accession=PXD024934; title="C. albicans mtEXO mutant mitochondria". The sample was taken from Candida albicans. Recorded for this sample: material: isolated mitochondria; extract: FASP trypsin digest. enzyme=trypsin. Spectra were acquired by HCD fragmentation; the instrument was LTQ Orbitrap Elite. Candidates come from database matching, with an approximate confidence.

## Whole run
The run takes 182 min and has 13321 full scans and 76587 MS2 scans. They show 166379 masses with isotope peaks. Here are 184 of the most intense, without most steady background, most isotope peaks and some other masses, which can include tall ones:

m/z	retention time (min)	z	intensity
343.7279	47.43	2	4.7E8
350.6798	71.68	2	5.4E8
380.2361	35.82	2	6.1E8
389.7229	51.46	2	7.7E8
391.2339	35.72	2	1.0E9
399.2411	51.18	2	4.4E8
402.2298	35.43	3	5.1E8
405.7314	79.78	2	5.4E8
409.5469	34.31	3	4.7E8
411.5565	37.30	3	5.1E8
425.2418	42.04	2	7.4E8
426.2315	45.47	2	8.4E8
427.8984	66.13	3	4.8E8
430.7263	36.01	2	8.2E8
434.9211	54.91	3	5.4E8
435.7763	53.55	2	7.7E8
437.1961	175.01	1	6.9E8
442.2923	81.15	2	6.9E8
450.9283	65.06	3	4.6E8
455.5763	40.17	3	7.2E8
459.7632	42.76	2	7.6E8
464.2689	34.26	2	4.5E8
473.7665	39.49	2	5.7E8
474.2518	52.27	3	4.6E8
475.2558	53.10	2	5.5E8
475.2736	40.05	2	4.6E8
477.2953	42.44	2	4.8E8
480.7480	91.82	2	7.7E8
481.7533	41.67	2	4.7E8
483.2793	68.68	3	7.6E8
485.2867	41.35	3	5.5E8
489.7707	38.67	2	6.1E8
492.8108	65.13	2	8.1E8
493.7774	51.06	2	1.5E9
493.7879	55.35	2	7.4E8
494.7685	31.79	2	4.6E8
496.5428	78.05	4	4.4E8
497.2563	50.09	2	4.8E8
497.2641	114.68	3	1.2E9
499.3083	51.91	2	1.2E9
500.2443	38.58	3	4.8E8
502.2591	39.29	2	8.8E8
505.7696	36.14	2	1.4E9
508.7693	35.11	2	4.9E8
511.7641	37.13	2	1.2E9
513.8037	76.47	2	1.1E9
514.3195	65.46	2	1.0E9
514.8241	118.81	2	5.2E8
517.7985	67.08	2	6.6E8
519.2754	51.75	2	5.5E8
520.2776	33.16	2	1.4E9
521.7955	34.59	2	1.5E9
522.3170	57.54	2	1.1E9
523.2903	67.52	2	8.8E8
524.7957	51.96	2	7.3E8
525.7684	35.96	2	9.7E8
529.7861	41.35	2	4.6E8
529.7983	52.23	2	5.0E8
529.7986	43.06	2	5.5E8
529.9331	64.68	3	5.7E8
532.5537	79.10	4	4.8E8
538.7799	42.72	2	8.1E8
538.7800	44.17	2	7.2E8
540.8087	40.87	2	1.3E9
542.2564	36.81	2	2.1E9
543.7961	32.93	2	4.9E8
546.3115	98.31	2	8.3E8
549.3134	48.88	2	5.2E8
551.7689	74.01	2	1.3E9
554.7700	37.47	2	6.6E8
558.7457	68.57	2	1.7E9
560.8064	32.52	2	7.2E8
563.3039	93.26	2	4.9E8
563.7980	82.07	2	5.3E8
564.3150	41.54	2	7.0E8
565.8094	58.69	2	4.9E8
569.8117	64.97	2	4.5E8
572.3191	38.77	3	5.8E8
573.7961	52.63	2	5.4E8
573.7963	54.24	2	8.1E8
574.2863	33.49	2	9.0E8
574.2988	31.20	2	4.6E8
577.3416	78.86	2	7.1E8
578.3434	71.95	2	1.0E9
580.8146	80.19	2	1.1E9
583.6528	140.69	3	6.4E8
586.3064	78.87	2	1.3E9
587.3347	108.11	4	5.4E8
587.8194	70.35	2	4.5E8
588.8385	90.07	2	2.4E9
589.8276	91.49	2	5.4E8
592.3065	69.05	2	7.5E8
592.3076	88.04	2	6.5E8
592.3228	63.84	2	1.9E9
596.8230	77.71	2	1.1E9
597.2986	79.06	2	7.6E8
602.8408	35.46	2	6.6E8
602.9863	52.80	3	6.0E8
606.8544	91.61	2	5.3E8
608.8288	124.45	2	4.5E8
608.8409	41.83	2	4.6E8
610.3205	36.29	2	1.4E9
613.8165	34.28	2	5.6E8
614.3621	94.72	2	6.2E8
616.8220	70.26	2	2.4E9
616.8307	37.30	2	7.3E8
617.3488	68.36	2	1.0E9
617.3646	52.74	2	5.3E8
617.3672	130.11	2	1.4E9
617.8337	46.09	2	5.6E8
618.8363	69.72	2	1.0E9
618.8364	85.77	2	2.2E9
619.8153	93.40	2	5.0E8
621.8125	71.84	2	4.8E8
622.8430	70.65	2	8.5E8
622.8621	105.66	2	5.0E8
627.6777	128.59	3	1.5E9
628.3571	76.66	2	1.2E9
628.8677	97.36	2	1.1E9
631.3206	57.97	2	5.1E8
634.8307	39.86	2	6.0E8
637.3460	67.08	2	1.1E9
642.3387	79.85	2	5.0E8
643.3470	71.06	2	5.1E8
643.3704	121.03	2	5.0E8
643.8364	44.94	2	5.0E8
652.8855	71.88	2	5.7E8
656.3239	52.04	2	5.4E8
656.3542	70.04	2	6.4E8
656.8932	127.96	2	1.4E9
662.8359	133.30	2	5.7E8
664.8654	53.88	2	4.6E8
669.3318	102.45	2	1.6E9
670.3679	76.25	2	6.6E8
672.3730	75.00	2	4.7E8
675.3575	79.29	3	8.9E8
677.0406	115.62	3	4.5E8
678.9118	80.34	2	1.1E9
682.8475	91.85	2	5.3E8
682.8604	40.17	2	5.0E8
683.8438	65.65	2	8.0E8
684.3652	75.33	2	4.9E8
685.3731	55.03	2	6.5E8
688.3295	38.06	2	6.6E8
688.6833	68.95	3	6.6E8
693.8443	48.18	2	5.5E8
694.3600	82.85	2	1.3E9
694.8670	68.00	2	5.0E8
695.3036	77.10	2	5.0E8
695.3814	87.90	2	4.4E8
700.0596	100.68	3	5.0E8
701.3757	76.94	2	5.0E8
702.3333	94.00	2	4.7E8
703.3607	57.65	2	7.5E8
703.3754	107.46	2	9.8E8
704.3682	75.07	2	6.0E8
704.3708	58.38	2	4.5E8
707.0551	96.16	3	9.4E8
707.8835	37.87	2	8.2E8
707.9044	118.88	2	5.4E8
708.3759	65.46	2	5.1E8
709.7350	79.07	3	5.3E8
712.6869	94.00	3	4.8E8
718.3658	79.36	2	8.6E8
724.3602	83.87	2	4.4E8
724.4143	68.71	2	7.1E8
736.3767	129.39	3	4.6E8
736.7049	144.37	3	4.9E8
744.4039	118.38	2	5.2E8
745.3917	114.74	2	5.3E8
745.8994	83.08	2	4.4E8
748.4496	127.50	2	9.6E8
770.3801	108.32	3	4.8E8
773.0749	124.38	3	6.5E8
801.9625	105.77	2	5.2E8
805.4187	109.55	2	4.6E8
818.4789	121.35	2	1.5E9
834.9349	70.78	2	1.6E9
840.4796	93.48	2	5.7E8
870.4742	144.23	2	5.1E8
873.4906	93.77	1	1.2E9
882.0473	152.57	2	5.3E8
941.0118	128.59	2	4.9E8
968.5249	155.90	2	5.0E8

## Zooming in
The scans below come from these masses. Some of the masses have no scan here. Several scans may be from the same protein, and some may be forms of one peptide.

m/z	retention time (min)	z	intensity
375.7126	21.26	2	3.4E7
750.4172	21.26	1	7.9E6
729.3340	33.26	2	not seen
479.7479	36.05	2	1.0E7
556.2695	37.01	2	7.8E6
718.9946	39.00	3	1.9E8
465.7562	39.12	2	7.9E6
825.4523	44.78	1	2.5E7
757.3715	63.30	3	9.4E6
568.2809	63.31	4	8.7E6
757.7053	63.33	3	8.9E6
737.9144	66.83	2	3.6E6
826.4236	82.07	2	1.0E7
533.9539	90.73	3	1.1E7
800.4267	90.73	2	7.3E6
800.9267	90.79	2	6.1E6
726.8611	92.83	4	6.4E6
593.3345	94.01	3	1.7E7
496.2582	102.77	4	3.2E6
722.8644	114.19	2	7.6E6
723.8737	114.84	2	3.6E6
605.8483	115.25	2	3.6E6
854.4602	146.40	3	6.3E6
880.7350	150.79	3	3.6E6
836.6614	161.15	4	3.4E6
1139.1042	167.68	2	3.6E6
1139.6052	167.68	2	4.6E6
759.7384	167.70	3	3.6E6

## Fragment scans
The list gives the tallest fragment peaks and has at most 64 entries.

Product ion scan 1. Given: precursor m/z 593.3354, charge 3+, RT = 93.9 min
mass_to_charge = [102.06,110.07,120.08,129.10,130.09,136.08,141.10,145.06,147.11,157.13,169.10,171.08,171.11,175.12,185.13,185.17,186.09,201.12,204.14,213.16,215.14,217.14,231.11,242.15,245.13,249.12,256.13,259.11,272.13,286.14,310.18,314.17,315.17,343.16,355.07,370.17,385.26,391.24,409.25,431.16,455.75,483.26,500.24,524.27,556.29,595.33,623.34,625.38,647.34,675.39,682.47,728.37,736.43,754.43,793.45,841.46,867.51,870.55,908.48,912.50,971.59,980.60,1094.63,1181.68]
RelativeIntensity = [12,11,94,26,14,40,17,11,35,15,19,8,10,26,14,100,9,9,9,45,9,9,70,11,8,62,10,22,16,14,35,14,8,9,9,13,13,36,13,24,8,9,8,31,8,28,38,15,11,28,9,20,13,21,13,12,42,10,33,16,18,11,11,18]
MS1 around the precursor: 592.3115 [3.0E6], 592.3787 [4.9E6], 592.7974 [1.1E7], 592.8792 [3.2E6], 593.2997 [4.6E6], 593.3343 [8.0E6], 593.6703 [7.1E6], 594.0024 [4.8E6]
First choice: IVTDPASNILETHVIR
Estimated probability: 99%
From: RRM domain-containing protein (PSP2, A0A1D8PJE6)
Annotation: 102.06 = imm. E, 110.07 = imm. H, 175.12 = y1, 185.17 = a2, 213.16 = b2, 256.13 = int. PAS, 315.17 = int. SNI, 370.17 = int. PASN, 483.26 = int. PASNI, 625.38 = y5, 675.39 = y12++, 754.43 = y6, 867.51 = y7, 980.60 = y8, 1094.63 = y9, 1181.68 = y10
Further peaks fit a co-eluting peptide: VLTSTALIPIR, 2+, precursor 592.38. Ions: 385.26 = y3, 682.47 = y6, 870.55 = y8, 971.59 = y9

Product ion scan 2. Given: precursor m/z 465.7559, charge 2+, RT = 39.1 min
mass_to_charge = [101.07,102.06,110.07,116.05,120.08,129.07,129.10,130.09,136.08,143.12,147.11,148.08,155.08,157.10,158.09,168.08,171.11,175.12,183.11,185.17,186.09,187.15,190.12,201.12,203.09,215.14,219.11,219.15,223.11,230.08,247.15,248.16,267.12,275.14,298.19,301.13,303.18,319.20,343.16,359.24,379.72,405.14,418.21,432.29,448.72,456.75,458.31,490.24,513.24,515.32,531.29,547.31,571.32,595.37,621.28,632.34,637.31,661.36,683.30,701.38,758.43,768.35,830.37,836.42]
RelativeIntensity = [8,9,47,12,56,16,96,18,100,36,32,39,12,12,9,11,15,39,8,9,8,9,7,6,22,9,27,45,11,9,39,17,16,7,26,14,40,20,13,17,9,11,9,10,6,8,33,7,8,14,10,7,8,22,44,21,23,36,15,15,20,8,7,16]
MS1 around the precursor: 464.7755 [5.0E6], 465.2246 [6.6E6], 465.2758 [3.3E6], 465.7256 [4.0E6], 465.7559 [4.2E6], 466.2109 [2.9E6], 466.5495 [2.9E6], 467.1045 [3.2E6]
First choice: QGITLDQR
Estimated probability: 90%
From: Phospholipid scramblase (CAALFM_C504420WA, A0A1D8PNY1)
Annotation: 101.07 = a1, 158.09 = a2, 168.08 = b2-H2O, 175.12 = y1, 186.09 = b2, 303.18 = y2, 418.21 = y3, 456.75 = prec-H2O++, 531.29 = y4, 632.34 = y5

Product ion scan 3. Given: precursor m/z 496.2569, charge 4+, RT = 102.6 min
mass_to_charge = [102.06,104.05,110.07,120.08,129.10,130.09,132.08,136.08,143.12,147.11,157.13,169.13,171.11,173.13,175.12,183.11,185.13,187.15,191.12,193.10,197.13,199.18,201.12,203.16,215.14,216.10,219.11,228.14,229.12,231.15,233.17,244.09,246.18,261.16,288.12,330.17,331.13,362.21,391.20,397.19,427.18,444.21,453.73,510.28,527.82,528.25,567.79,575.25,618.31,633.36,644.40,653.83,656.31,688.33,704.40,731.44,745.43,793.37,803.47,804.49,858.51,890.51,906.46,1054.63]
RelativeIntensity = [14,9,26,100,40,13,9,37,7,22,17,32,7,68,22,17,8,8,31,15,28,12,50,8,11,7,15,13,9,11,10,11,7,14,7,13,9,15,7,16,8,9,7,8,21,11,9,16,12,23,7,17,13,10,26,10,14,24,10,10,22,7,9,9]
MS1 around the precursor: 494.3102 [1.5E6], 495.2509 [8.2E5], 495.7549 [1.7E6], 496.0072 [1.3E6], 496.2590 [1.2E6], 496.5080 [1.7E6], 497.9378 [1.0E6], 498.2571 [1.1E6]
First choice: AFLNEVATDIIHQHSER at M+2
Estimated probability: 95%
From: AAA family ATPase (GCN20, Q5ABB0)
Annotation: 102.06 = imm. E, 110.07 = imm. H, 120.08 = imm. F, 175.12 = y1, 191.12 = a2, 219.11 = b2, 288.12 = int. ATD, 330.17 = int. TDI, 391.20 = y3, 397.19 = y6++, 453.73 = y7++, 510.28 = y8++, 528.25 = y4, 567.79 = y9++, 618.31 = y10++, 653.83 = y11++, 656.31 = y5, 793.37 = y6, 906.46 = y7

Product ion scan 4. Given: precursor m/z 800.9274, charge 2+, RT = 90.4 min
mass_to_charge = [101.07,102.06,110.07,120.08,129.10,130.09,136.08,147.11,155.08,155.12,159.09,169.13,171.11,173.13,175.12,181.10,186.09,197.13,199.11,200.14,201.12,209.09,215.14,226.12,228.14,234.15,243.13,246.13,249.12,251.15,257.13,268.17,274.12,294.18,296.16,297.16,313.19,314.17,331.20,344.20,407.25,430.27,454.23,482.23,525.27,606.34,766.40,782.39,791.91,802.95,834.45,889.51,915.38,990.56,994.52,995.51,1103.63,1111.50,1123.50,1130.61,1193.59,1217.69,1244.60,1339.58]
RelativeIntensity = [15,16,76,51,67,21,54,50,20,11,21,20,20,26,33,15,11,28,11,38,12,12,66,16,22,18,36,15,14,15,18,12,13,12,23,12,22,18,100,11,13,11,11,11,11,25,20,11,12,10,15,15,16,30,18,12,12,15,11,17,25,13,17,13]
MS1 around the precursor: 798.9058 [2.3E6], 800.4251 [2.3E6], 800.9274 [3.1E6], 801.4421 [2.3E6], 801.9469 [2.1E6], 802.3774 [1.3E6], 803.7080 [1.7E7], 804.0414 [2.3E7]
First choice: LHRPFDIDVFNAR at M+1
Estimated probability: 55%
Also possible: something unlisted 45%
From: Phospholipid scramblase (CAALFM_C504420WA, A0A1D8PNY1), if the peptide is right
Annotation: 110.07 = imm. H, 120.08 = imm. F, 175.12 = y1, 251.15 = b2, 407.25 = b3, 606.34 = y5, 766.40 = b6, 834.45 = y7, 994.52 = b8, 1193.59 = y10

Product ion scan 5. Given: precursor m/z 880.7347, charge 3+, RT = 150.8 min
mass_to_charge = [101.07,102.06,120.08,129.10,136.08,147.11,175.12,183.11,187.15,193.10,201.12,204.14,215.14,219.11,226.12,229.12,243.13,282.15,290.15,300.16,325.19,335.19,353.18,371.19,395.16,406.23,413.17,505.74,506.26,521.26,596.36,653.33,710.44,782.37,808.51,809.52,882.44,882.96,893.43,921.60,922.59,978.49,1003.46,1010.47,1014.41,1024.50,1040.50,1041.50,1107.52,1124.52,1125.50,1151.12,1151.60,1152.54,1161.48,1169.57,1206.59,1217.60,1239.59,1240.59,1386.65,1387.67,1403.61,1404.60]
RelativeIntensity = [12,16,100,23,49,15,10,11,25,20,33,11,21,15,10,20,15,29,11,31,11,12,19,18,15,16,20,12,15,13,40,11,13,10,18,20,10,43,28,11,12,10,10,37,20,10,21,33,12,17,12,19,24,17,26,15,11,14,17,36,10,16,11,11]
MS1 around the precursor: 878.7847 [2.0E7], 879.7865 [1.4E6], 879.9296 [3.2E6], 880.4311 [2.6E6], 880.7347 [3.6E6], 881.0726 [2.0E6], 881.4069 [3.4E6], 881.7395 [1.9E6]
First choice: KEEDYDSFFLEINPMEFGSSAGK
Estimated probability: 90%
From: AAA family ATPase (GCN20, Q5ABB0)
Annotation: 102.06 = imm. E, 120.08 = imm. F, 129.10 = y1-H2O, 136.08 = imm. Y, 147.11 = y1, 204.14 = y2, 325.19 = int. INP, 505.74 = y10++, 506.26 = y6, 653.33 = y7, 782.37 = y8, 1010.47 = y10, 1014.41 = b8, 1124.52 = y11, 1161.48 = b9, 1403.61 = b11, 1404.60 = b11 M+1

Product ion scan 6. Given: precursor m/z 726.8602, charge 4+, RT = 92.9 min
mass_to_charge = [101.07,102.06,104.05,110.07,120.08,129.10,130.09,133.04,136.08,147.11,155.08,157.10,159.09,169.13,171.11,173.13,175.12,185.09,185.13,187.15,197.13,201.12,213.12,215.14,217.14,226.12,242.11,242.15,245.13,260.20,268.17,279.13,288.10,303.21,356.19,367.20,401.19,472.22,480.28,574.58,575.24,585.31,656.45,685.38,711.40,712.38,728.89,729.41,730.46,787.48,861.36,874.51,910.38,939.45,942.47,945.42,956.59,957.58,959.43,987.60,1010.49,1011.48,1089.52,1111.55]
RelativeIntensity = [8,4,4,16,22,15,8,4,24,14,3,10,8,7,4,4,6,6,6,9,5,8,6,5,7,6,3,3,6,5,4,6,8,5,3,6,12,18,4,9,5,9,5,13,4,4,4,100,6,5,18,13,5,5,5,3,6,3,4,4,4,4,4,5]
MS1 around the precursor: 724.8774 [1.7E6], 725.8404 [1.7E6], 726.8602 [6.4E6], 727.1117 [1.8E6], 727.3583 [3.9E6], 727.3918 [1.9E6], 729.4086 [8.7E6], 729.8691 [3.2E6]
First choice: GSFHDGDGFNQHHLGDPVISGPPYIIK
Estimated probability: 90%
From: RRM domain-containing protein (PSP2, A0A1D8PJE6)
Annotation: 101.07 = imm. Q, 110.07 = imm. H, 120.08 = imm. F, 129.10 = y1-H2O, 130.09 = y1-NH3, 136.08 = imm. Y, 147.11 = y1, 187.15 = y3++, 242.11 = int. SGP, 260.20 = y2, 574.58 = b16+++, 730.46 = y6, 787.48 = y7, 861.36 = b16++, 874.51 = y8, 959.43 = b18++, 987.60 = y9

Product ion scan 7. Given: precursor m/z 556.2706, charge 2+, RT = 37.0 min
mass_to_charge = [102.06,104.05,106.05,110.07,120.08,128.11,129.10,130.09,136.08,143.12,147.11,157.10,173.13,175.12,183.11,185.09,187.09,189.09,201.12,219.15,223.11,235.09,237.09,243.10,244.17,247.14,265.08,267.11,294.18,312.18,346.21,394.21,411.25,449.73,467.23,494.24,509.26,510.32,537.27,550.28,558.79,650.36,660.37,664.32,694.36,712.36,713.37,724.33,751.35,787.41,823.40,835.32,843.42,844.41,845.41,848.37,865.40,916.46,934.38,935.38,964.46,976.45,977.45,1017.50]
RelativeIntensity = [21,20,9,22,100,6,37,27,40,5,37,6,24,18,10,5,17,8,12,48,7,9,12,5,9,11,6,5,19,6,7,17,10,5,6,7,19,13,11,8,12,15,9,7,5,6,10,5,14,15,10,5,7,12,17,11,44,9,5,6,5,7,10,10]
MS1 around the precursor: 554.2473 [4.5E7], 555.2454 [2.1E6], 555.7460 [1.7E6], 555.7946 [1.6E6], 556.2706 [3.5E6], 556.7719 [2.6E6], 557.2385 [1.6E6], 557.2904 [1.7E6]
First choice: FVNSNFNNR
Estimated probability: 99%
From: Phospholipid scramblase (CAALFM_C504420WA, A0A1D8PNY1)
Annotation: 120.08 = imm. F, 175.12 = y1, 219.15 = a2, 247.14 = b2, 550.28 = y4, 664.32 = y5, 751.35 = y6, 848.37 = y7-NH3, 865.40 = y7, 964.46 = y8

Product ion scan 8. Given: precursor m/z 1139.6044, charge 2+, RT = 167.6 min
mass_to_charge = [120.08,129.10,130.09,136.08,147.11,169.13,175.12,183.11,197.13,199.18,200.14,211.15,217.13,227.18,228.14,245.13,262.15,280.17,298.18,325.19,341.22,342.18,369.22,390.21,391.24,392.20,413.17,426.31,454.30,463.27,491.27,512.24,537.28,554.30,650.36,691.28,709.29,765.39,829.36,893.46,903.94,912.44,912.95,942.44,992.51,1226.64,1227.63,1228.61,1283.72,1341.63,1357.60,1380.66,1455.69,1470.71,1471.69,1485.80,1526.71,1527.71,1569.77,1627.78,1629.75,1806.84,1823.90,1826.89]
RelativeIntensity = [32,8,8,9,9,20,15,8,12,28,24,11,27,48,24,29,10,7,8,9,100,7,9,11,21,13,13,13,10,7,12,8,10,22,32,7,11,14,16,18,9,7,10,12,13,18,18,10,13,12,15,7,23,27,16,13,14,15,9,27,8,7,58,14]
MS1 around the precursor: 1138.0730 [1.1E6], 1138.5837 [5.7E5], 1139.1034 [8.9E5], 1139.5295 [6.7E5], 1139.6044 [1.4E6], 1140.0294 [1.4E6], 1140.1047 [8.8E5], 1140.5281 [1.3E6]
First choice: LLNLPVTANDSFVQDLFQSR at M+1
Estimated probability: 99%
From: RRM domain-containing protein (PSP2, A0A1D8PJE6)
Annotation: 120.08 = imm. F, 169.13 = int. PV-CO, 175.12 = y1, 197.13 = int. PV, 199.18 = a2, 200.14 = int. LN-CO, 211.15 = int. LP, 227.18 = b2, 228.14 = int. LN, 262.15 = y2, 280.17 = int. PVT-H2O, 298.18 = int. PVT, 325.19 = int. NLP, 341.22 = b3, 369.22 = int. PVTA, 390.21 = y3, 426.31 = a4, 454.30 = b4, 537.28 = y4, 650.36 = y5, 765.39 = y6, 893.46 = y7, 903.94 = y16-NH3++, 912.44 = y16++, 992.51 = y8, 1226.64 = y10, 1341.63 = y11, 1455.69 = y12, 1526.71 = y13, 1527.71 = y13 M+1, 1627.78 = y14, 1823.90 = y16

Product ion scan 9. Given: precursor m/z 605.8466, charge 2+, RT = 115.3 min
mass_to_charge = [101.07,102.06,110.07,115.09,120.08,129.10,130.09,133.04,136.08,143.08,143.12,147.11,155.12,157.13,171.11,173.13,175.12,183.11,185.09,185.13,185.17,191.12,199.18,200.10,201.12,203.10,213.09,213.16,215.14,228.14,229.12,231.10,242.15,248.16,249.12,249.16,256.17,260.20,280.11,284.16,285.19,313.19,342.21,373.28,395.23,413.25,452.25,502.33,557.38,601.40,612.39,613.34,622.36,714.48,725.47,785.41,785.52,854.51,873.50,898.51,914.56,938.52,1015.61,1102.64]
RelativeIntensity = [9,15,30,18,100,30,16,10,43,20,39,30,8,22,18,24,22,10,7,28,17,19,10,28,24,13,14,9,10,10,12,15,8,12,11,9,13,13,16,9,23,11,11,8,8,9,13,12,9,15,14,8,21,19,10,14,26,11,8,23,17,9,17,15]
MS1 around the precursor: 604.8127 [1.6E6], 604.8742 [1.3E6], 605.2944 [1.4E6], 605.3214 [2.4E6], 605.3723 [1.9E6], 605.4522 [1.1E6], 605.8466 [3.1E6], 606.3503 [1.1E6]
First choice: AAGILYGLGFTK
Estimated probability: 99%
From: AAA family ATPase (GCN20, Q5ABB0)
Annotation: 115.09 = a2, 120.08 = imm. F, 129.10 = y1-H2O, 130.09 = y1-NH3, 136.08 = imm. Y, 143.08 = b2, 147.11 = y1, 200.10 = b3, 228.14 = int. GLG, 242.15 = int. AGI, 248.16 = y2, 285.19 = a4, 313.19 = b4, 395.23 = y3, 452.25 = y4, 622.36 = y6, 898.51 = y8

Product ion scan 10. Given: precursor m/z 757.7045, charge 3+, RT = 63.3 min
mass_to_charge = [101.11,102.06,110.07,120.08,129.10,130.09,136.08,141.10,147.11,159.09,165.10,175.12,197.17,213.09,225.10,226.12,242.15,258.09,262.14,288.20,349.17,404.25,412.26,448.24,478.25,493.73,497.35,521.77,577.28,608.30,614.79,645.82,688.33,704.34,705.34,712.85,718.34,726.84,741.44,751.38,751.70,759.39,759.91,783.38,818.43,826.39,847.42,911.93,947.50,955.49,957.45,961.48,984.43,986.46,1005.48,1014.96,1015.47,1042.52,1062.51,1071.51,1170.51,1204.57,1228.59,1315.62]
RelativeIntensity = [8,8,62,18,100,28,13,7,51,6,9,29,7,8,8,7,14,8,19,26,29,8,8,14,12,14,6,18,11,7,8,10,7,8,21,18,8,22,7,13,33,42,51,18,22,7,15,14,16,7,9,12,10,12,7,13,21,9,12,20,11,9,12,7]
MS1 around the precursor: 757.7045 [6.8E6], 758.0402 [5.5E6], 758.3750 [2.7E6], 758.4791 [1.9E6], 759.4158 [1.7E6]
First choice: KLDNERDDLESHLQEVSDK at M+1
Estimated probability: 99%
From: AAA family ATPase (GCN20, Q5ABB0)
Annotation: 101.11 = a1, 102.06 = imm. E, 110.07 = imm. H, 129.10 = y1-H2O, 130.09 = y1-NH3, 147.11 = y1, 225.10 = int. SH, 242.15 = int. LQ, 262.14 = y2, 349.17 = y3, 448.24 = y4, 478.25 = y8++, 493.73 = b8++, 521.77 = y9++, 577.28 = y5, 614.79 = b10++, 688.33 = y6-NH3, 705.34 = y6, 718.34 = b12-NH3++, 726.84 = b12++, 751.38 = prec-H2O+++, 751.70 = prec-NH3+++, 783.38 = b13++, 818.43 = y7, 847.42 = b14++, 911.93 = b15++, 955.49 = y8, 957.45 = y16++, 961.48 = b16++, 986.46 = b8, 1014.96 = y17++, 1015.47 = y17++ M+1, 1042.52 = y9, 1062.51 = b18++, 1071.51 = y18++, 1228.59 = b10, 1315.62 = b11

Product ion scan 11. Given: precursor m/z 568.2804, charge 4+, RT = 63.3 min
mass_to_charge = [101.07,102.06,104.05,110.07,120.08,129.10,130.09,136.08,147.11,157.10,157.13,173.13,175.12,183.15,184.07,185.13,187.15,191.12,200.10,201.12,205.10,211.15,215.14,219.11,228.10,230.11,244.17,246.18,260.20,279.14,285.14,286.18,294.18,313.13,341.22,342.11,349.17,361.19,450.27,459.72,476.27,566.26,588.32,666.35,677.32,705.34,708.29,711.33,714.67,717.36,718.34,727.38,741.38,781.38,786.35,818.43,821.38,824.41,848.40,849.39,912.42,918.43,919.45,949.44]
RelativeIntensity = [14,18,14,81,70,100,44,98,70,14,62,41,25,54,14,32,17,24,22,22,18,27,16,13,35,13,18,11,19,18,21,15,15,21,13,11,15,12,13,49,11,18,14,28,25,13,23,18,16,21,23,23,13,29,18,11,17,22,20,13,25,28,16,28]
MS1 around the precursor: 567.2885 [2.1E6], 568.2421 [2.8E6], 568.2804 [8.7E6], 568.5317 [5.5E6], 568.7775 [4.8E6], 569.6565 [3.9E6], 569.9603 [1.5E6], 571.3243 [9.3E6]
First choice: KLDNERDDLESHLQEVSDK
Estimated probability: 90%
From: AAA family ATPase (GCN20, Q5ABB0)
Annotation: 101.07 = imm. Q, 102.06 = imm. E, 110.07 = imm. H, 129.10 = y1-H2O, 130.09 = y1-NH3, 147.11 = y1, 349.17 = y3, 705.34 = y6, 714.67 = y18+++, 818.43 = y7
Further peaks fit a co-eluting peptide: AITMEINEGR, 2+, precursor 567.29. Ions: 175.12 = y1, 185.13 = b2, 286.18 = b3, 361.19 = y3, 588.32 = y5, 717.36 = y6, 848.40 = y7, 949.44 = y8

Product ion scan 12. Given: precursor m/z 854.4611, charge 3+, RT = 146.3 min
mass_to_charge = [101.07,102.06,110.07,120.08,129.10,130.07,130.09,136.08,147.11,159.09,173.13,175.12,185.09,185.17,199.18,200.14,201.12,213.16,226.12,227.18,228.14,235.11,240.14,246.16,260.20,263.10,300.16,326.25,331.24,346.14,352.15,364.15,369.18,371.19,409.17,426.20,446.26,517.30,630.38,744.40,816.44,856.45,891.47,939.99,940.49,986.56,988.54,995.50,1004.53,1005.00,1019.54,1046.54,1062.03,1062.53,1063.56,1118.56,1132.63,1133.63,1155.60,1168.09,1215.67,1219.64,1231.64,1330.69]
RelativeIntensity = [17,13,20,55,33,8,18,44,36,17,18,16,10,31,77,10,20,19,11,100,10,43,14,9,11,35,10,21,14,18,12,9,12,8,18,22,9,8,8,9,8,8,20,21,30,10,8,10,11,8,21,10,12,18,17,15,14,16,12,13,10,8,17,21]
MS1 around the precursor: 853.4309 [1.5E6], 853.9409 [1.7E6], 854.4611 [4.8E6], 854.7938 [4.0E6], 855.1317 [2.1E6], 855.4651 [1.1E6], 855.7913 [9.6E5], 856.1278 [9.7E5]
First choice: ILVLDEPSNHLDTQGLDALADALK
Estimated probability: 99%
From: AAA family ATPase (GCN20, Q5ABB0)
Annotation: 101.07 = imm. Q, 102.06 = imm. E, 110.07 = imm. H, 129.10 = y1-H2O, 130.09 = y1-NH3, 147.11 = y1, 199.18 = a2, 227.18 = b2, 260.20 = y2, 300.16 = int. LDA, 326.25 = b3, 331.24 = y3, 371.19 = int. DALA, 446.26 = y4, 517.30 = y5, 630.38 = y6, 816.44 = y8, 891.47 = y17++, 939.99 = y18++, 940.49 = y18++ M+1, 986.56 = y10, 995.50 = y19-H2O++, 1004.53 = y19++, 1062.03 = y20++, 1062.53 = y20++ M+1, 1118.56 = b10, 1168.09 = y22++, 1215.67 = y12, 1330.69 = y13

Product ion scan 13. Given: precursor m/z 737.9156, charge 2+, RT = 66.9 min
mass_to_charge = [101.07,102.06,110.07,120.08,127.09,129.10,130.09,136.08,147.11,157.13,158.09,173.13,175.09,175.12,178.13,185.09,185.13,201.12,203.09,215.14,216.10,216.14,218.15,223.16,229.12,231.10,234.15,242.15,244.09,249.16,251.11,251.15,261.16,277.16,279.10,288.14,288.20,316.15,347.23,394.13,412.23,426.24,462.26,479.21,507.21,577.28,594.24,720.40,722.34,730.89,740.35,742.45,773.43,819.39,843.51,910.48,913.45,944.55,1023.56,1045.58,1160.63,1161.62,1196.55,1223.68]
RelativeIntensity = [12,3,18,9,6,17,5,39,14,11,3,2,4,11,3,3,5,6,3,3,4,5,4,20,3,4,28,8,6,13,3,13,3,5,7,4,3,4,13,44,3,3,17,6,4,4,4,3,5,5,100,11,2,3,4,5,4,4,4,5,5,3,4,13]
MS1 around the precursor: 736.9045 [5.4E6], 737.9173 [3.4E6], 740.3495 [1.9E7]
First choice: HISILHVEQEIR at M+1
Estimated probability: 80%
Also possible: something unlisted 20%
From: AAA family ATPase (GCN20, Q5ABB0), if the peptide is right
Annotation: 101.07 = imm. Q, 102.06 = imm. E, 110.07 = imm. H, 158.09 = y1-NH3, 175.12 = y1, 223.16 = a2, 251.15 = b2, 288.20 = y2, 910.48 = y7, 1023.56 = y8, 1223.68 = y10

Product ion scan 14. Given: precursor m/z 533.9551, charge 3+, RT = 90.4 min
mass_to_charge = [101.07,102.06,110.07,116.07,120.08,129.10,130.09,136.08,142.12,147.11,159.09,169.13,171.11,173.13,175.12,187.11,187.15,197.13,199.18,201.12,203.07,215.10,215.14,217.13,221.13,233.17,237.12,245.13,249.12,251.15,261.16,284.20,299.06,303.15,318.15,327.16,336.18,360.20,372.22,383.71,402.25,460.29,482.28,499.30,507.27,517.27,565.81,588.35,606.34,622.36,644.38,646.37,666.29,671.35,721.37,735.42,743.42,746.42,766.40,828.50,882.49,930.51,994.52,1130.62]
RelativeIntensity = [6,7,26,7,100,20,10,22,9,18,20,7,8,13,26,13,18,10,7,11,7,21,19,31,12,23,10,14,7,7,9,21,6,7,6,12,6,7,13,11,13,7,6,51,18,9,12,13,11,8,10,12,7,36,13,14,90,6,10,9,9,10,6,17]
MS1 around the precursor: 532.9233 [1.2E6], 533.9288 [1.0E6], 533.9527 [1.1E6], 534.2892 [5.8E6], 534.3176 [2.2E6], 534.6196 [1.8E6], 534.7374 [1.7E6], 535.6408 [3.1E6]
First choice: LHRPFDIDVFNAR
Estimated probability: 99%
From: Phospholipid scramblase (CAALFM_C504420WA, A0A1D8PNY1)
Annotation: 110.07 = imm. H, 120.08 = imm. F, 175.12 = y1, 251.15 = b2, 360.20 = y3, 383.71 = b6++, 507.27 = y4, 606.34 = y5, 721.37 = y6, 766.40 = b6, 994.52 = b8

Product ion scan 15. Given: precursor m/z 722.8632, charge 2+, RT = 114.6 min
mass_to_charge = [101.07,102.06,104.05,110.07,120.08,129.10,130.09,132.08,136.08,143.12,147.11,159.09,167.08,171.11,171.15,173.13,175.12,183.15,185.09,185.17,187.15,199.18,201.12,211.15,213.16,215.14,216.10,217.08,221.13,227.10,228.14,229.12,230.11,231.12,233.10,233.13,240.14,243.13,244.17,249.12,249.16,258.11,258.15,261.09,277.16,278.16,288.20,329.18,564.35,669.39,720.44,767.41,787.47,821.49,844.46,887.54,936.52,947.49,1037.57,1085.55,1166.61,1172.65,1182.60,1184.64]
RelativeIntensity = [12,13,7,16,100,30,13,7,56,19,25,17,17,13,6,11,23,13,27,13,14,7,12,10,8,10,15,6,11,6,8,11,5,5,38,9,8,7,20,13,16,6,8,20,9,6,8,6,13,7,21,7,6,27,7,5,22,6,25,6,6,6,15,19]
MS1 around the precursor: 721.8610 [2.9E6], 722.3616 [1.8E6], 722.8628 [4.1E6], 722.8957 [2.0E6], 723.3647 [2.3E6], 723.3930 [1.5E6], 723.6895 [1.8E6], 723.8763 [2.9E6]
First choice: EMFTDTGVYILR
Estimated probability: 99%
From: Phospholipid scramblase (CAALFM_C504420WA, A0A1D8PNY1)
Annotation: 102.06 = a1, 104.05 = imm. M, 120.08 = imm. F, 136.08 = imm. Y, 175.12 = y1, 217.08 = int. TD, 221.13 = int. FT-CO, 231.12 = int. FT-H2O, 233.10 = a2, 240.14 = int. TGV-H2O, 249.12 = int. FT, 249.16 = int. YI-CO, 258.15 = int. TGV, 261.09 = b2, 277.16 = int. YI, 288.20 = y2, 564.35 = y4, 720.44 = y6, 821.49 = y7, 936.52 = y8, 1037.57 = y9, 1184.64 = y10

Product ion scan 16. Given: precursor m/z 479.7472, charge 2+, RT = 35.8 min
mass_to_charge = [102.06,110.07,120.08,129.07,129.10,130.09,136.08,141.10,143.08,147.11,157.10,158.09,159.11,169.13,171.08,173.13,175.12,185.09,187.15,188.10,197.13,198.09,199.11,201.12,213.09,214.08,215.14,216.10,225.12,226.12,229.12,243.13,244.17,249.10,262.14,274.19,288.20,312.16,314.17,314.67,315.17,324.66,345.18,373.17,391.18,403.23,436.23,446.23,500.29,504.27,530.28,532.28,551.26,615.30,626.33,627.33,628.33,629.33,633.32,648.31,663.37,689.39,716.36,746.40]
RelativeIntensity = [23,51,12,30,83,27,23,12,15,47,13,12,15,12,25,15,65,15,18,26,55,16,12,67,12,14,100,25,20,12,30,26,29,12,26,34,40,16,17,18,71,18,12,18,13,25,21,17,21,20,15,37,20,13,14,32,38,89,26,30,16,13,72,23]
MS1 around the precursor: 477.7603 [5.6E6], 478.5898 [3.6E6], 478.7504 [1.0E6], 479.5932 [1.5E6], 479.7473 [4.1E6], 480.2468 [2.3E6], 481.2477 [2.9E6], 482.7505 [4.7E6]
First choice: EISPEEVR
Estimated probability: 99%
From: Phospholipid scramblase (CAALFM_C504420WA, A0A1D8PNY1)
Annotation: 102.06 = a1, 158.09 = y1-NH3, 175.12 = y1, 215.14 = a2, 225.12 = b2-H2O, 243.13 = b2, 274.19 = y2, 312.16 = b3-H2O, 315.17 = y5++, 403.23 = y3, 532.28 = y4, 629.33 = y5, 716.36 = y6

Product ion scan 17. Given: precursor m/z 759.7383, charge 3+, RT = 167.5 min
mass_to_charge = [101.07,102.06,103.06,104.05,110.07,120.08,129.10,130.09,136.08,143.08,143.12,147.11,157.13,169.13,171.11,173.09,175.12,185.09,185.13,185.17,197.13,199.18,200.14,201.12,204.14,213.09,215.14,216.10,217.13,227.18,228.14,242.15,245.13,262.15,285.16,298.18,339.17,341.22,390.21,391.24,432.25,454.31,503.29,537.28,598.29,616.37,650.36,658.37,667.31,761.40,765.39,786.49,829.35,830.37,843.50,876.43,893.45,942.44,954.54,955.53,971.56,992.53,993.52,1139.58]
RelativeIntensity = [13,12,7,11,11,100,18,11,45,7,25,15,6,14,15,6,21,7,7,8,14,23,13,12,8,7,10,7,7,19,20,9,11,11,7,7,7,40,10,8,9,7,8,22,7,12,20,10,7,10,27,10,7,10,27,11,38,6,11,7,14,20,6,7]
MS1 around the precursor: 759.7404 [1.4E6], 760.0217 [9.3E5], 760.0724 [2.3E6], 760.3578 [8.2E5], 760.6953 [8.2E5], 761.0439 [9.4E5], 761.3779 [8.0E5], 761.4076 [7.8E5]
First choice: LLNLPVTANDSFVQDLFQSR
Estimated probability: 99%
From: RRM domain-containing protein (PSP2, A0A1D8PJE6)
Annotation: 101.07 = imm. Q, 120.08 = imm. F, 169.13 = int. PV-CO, 173.09 = int. TA, 175.12 = y1, 197.13 = int. PV, 199.18 = a2, 200.14 = int. LN-CO, 201.12 = int. VT, 216.10 = int. QS, 227.18 = b2, 228.14 = int. LN, 262.15 = y2, 298.18 = int. PVT, 341.22 = b3, 390.21 = y3, 454.31 = b4, 537.28 = y4, 598.29 = int. PVTAND, 765.39 = y6, 876.43 = y7-NH3, 893.45 = y7, 992.53 = y8

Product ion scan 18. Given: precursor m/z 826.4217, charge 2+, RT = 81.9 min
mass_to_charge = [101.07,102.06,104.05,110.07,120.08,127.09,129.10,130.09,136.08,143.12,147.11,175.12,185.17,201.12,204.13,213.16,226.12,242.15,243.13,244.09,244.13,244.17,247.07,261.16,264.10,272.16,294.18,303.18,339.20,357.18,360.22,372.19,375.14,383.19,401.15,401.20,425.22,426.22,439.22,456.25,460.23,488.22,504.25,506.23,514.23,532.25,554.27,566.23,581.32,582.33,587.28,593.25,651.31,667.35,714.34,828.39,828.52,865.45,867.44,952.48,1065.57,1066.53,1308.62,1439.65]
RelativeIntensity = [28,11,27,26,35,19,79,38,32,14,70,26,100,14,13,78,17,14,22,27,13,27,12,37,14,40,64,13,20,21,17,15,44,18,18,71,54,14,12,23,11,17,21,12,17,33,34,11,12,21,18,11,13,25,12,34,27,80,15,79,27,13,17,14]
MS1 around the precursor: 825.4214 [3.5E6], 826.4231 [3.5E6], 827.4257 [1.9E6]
First choice: LVMDQLSPTSGYVNK
Estimated probability: 90%
From: AAA family ATPase (GCN20, Q5ABB0)
Annotation: 101.07 = imm. Q, 104.05 = imm. M, 129.10 = y1-H2O, 130.09 = y1-NH3, 136.08 = imm. Y, 147.11 = y1, 185.17 = a2, 213.16 = b2, 244.13 = y2-NH3, 261.16 = y2, 357.18 = int. DQL, 360.22 = y3, 375.14 = int. MDQ, 506.23 = int. PTSGY, 587.28 = b5, 667.35 = y6, 865.45 = y8, 867.44 = b8-NH3, 952.48 = y9, 1065.57 = y10

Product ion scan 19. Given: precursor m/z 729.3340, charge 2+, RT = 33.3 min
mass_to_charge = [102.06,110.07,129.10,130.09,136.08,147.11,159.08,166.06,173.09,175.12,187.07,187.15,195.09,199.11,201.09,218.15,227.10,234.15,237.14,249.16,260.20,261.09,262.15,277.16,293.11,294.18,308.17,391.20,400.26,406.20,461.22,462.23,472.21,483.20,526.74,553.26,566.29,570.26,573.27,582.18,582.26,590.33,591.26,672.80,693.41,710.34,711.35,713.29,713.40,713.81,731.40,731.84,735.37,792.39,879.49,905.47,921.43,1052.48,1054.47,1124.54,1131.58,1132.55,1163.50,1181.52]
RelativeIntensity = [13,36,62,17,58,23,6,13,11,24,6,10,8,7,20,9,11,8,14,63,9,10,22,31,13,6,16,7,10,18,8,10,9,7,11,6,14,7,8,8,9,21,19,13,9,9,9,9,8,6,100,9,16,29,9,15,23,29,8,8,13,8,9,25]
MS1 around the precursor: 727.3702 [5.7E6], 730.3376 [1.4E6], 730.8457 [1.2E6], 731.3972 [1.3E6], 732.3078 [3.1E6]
First choice: LYEMESDKAESR
Estimated probability: 99%
From: AAA family ATPase (GCN20, Q5ABB0)
Annotation: 102.06 = imm. E, 136.08 = imm. Y, 173.09 = int. AE-CO, 175.12 = y1, 201.09 = int. AE, 249.16 = a2, 261.09 = int. EM, 262.15 = y2, 277.16 = b2, 293.11 = int. YE, 391.20 = y3, 406.20 = b3, 461.22 = y8++, 462.23 = y4, 526.74 = y9++, 582.26 = y10-H2O++, 590.33 = y5, 672.80 = y11++, 792.39 = y7, 921.43 = y8, 1052.48 = y9, 1163.50 = y10-H2O, 1181.52 = y10

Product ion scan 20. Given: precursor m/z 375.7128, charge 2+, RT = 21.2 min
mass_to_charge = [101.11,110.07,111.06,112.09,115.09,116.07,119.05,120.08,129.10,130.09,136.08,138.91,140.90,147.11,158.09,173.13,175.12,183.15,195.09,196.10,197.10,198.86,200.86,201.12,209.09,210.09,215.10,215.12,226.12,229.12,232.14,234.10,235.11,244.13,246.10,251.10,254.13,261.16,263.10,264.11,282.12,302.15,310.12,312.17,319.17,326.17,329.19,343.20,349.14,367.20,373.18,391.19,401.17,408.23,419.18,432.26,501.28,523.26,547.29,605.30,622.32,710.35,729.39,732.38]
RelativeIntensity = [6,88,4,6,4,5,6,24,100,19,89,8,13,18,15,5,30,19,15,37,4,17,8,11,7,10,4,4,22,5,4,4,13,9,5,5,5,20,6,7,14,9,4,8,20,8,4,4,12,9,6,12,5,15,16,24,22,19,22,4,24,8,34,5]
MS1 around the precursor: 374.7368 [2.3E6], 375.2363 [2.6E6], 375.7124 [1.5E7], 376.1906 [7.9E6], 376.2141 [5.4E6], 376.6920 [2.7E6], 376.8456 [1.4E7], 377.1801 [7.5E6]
First choice: KDVGFGK
Estimated probability: 90%
From: Phospholipid scramblase (CAALFM_C504420WA, A0A1D8PNY1)
Annotation: 101.11 = a1, 120.08 = imm. F, 129.10 = y1-H2O, 130.09 = y1-NH3, 147.11 = y1, 226.12 = b2-H2O, 244.13 = b2, 326.17 = b3-NH3, 343.20 = b3, 367.20 = prec-NH3++, 408.23 = y4, 547.29 = b5, 605.30 = y6-NH3, 622.32 = y6

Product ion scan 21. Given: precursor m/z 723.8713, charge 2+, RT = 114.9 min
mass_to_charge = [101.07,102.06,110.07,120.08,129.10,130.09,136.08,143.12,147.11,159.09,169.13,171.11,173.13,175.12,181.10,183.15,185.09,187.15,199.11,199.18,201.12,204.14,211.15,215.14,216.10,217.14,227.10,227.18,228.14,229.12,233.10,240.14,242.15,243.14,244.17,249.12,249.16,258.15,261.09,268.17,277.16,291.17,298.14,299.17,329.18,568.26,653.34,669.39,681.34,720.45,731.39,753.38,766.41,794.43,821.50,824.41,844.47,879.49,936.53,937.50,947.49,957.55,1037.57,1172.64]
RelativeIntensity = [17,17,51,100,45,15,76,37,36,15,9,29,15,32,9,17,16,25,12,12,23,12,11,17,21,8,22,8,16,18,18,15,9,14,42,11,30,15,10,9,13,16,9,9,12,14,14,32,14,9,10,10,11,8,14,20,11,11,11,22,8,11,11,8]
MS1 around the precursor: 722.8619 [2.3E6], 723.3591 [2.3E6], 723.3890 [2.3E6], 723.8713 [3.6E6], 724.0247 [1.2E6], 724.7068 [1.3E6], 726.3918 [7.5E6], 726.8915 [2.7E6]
First choice: EMFTDTGVYILR at M+2
Estimated probability: 80%
Also possible: something unlisted 20%
From: Phospholipid scramblase (CAALFM_C504420WA, A0A1D8PNY1), if the peptide is right
Annotation: 102.06 = a1, 120.08 = imm. F, 136.08 = imm. Y, 175.12 = y1, 233.10 = a2, 240.14 = int. TGV-H2O, 258.15 = int. TGV, 261.09 = b2, 720.45 = y6, 821.50 = y7, 936.53 = y8, 1037.57 = y9

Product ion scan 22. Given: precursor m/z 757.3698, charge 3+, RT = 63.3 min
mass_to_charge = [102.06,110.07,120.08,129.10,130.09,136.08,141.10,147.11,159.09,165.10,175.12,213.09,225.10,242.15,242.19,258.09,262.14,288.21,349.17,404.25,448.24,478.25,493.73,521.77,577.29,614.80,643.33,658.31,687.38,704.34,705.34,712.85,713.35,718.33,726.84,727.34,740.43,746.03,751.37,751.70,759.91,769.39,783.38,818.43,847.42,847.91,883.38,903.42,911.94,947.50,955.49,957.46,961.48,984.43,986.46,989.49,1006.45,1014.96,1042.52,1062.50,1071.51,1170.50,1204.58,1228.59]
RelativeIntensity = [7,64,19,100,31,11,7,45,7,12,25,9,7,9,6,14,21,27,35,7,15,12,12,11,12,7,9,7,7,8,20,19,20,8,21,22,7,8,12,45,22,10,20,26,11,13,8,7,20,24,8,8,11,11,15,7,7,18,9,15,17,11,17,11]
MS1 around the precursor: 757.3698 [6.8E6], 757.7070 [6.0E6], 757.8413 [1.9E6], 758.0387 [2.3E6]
Same neutral mass as scan 11, in a different charge state and at about the same time. The peaks in common include scan 11's y1, y3, y6 and y7.
First choice: KLDNERDDLESHLQEVSDK
Estimated probability: 99%
From: AAA family ATPase (GCN20, Q5ABB0)
Annotation: 102.06 = imm. E, 110.07 = imm. H, 129.10 = y1-H2O, 130.09 = y1-NH3, 147.11 = y1, 225.10 = int. SH, 242.15 = int. LQ, 242.19 = b2, 262.14 = y2, 349.17 = y3, 448.24 = y4, 478.25 = y8++, 493.73 = b8++, 521.77 = y9++, 577.29 = y5, 614.80 = b10++, 658.31 = b11++, 705.34 = y6, 718.33 = b12-NH3++, 726.84 = b12++, 727.34 = b12++ M+1, 751.37 = prec-H2O+++, 751.70 = prec-NH3+++, 783.38 = b13++, 818.43 = y7, 847.42 = b14++, 903.42 = b15-NH3++, 911.94 = b15++, 955.49 = y8, 957.46 = y16++, 961.48 = b16++, 986.46 = b8, 1006.45 = y17-NH3++, 1014.96 = y17++, 1042.52 = y9, 1062.50 = b18++, 1071.51 = y18++, 1228.59 = b10

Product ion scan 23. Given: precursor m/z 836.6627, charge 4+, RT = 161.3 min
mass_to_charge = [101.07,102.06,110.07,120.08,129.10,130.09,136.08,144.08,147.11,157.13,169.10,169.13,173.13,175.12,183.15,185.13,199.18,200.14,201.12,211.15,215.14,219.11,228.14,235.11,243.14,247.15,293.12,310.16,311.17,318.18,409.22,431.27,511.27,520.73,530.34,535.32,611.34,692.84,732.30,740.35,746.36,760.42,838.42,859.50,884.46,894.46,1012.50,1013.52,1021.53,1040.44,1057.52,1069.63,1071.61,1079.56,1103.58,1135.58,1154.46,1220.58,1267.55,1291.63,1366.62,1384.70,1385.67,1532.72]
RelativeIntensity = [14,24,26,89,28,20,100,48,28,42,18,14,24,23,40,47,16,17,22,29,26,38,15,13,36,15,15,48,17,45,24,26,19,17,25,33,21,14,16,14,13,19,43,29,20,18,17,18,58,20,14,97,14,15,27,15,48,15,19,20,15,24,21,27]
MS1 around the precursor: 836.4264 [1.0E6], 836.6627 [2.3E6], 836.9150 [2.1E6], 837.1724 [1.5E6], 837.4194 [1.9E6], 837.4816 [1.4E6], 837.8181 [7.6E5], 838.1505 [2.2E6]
First choice: ALLPGYDHNNEIMYEVVGESVQSWHLWR at M+1
Estimated probability: 55%
Also possible: something unlisted 45%
From: Phospholipid scramblase (CAALFM_C504420WA, A0A1D8PNY1), if the peptide is right
Annotation: 101.07 = imm. Q, 102.06 = imm. E, 110.07 = imm. H, 136.08 = imm. Y, 157.13 = a2, 175.12 = y1, 185.13 = b2, 611.34 = y4, 692.84 = y11++, 884.46 = y6, 1012.50 = y7, 1366.62 = b24++, 1384.70 = y11

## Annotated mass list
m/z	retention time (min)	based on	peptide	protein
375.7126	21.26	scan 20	KDVGFGK	Phospholipid scramblase (A0A1D8PNY1)
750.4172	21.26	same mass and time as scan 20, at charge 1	KDVGFGK	Phospholipid scramblase (A0A1D8PNY1)
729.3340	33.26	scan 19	LYEMESDKAESR	GCN20
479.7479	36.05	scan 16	EISPEEVR	Phospholipid scramblase (A0A1D8PNY1)
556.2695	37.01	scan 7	FVNSNFNNR	Phospholipid scramblase (A0A1D8PNY1)
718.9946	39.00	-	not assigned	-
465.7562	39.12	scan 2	QGITLDQR	Phospholipid scramblase (A0A1D8PNY1)
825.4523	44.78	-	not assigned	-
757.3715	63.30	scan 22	KLDNERDDLESHLQEVSDK	GCN20
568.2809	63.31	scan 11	KLDNERDDLESHLQEVSDK	GCN20
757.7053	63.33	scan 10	KLDNERDDLESHLQEVSDK at M+1	GCN20
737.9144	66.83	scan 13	HISILHVEQEIR at M+1 (uncertain)	GCN20, if the peptide is right
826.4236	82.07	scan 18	LVMDQLSPTSGYVNK	GCN20
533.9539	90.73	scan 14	LHRPFDIDVFNAR	Phospholipid scramblase (A0A1D8PNY1)
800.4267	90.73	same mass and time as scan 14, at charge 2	LHRPFDIDVFNAR	Phospholipid scramblase (A0A1D8PNY1)
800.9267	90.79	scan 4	LHRPFDIDVFNAR at M+1 (uncertain)	Phospholipid scramblase (A0A1D8PNY1), if the peptide is right
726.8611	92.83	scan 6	GSFHDGDGFNQHHLGDPVISGPPYIIK	PSP2
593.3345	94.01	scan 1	IVTDPASNILETHVIR	PSP2
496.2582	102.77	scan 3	AFLNEVATDIIHQHSER at M+2	GCN20
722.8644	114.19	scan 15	EMFTDTGVYILR	Phospholipid scramblase (A0A1D8PNY1)
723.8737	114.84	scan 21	EMFTDTGVYILR at M+2 (uncertain)	Phospholipid scramblase (A0A1D8PNY1), if the peptide is right
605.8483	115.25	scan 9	AAGILYGLGFTK	GCN20
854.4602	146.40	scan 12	ILVLDEPSNHLDTQGLDALADALK	GCN20
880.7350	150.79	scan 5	KEEDYDSFFLEINPMEFGSSAGK	GCN20
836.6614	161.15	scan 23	ALLPGYDHNNEIMYEVVGESVQSWHLWR at M+1 (uncertain)	Phospholipid scramblase (A0A1D8PNY1), if the peptide is right
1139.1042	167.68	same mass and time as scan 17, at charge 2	LLNLPVTANDSFVQDLFQSR	PSP2
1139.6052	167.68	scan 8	LLNLPVTANDSFVQDLFQSR at M+1	PSP2
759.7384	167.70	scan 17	LLNLPVTANDSFVQDLFQSR	PSP2

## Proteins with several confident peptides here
- Scans 1, 6, 8 and 17: 3 peptides of RRM domain-containing protein (PSP2, A0A1D8PJE6). These scans cover residues 39-85 and 94-109 of its 760 residues.
- Scans 2, 7, 14, 15, 16 and 20: 6 peptides of Phospholipid scramblase (CAALFM_C504420WA, A0A1D8PNY1). These scans cover residues 31-39, 45-52, 146-152, 161-173, 274-285 and 304-311 of its 345 residues. Scans 4, 21 and 23 may belong here too.
- Scans 3, 5, 9, 10, 11, 12, 18, 19 and 22: 7 peptides of AAA family ATPase (GCN20, Q5ABB0). These scans cover residues 172-194, 315-357, 424-440, 576-590 and 670-693 of its 751 residues. Scan 13 may belong here too.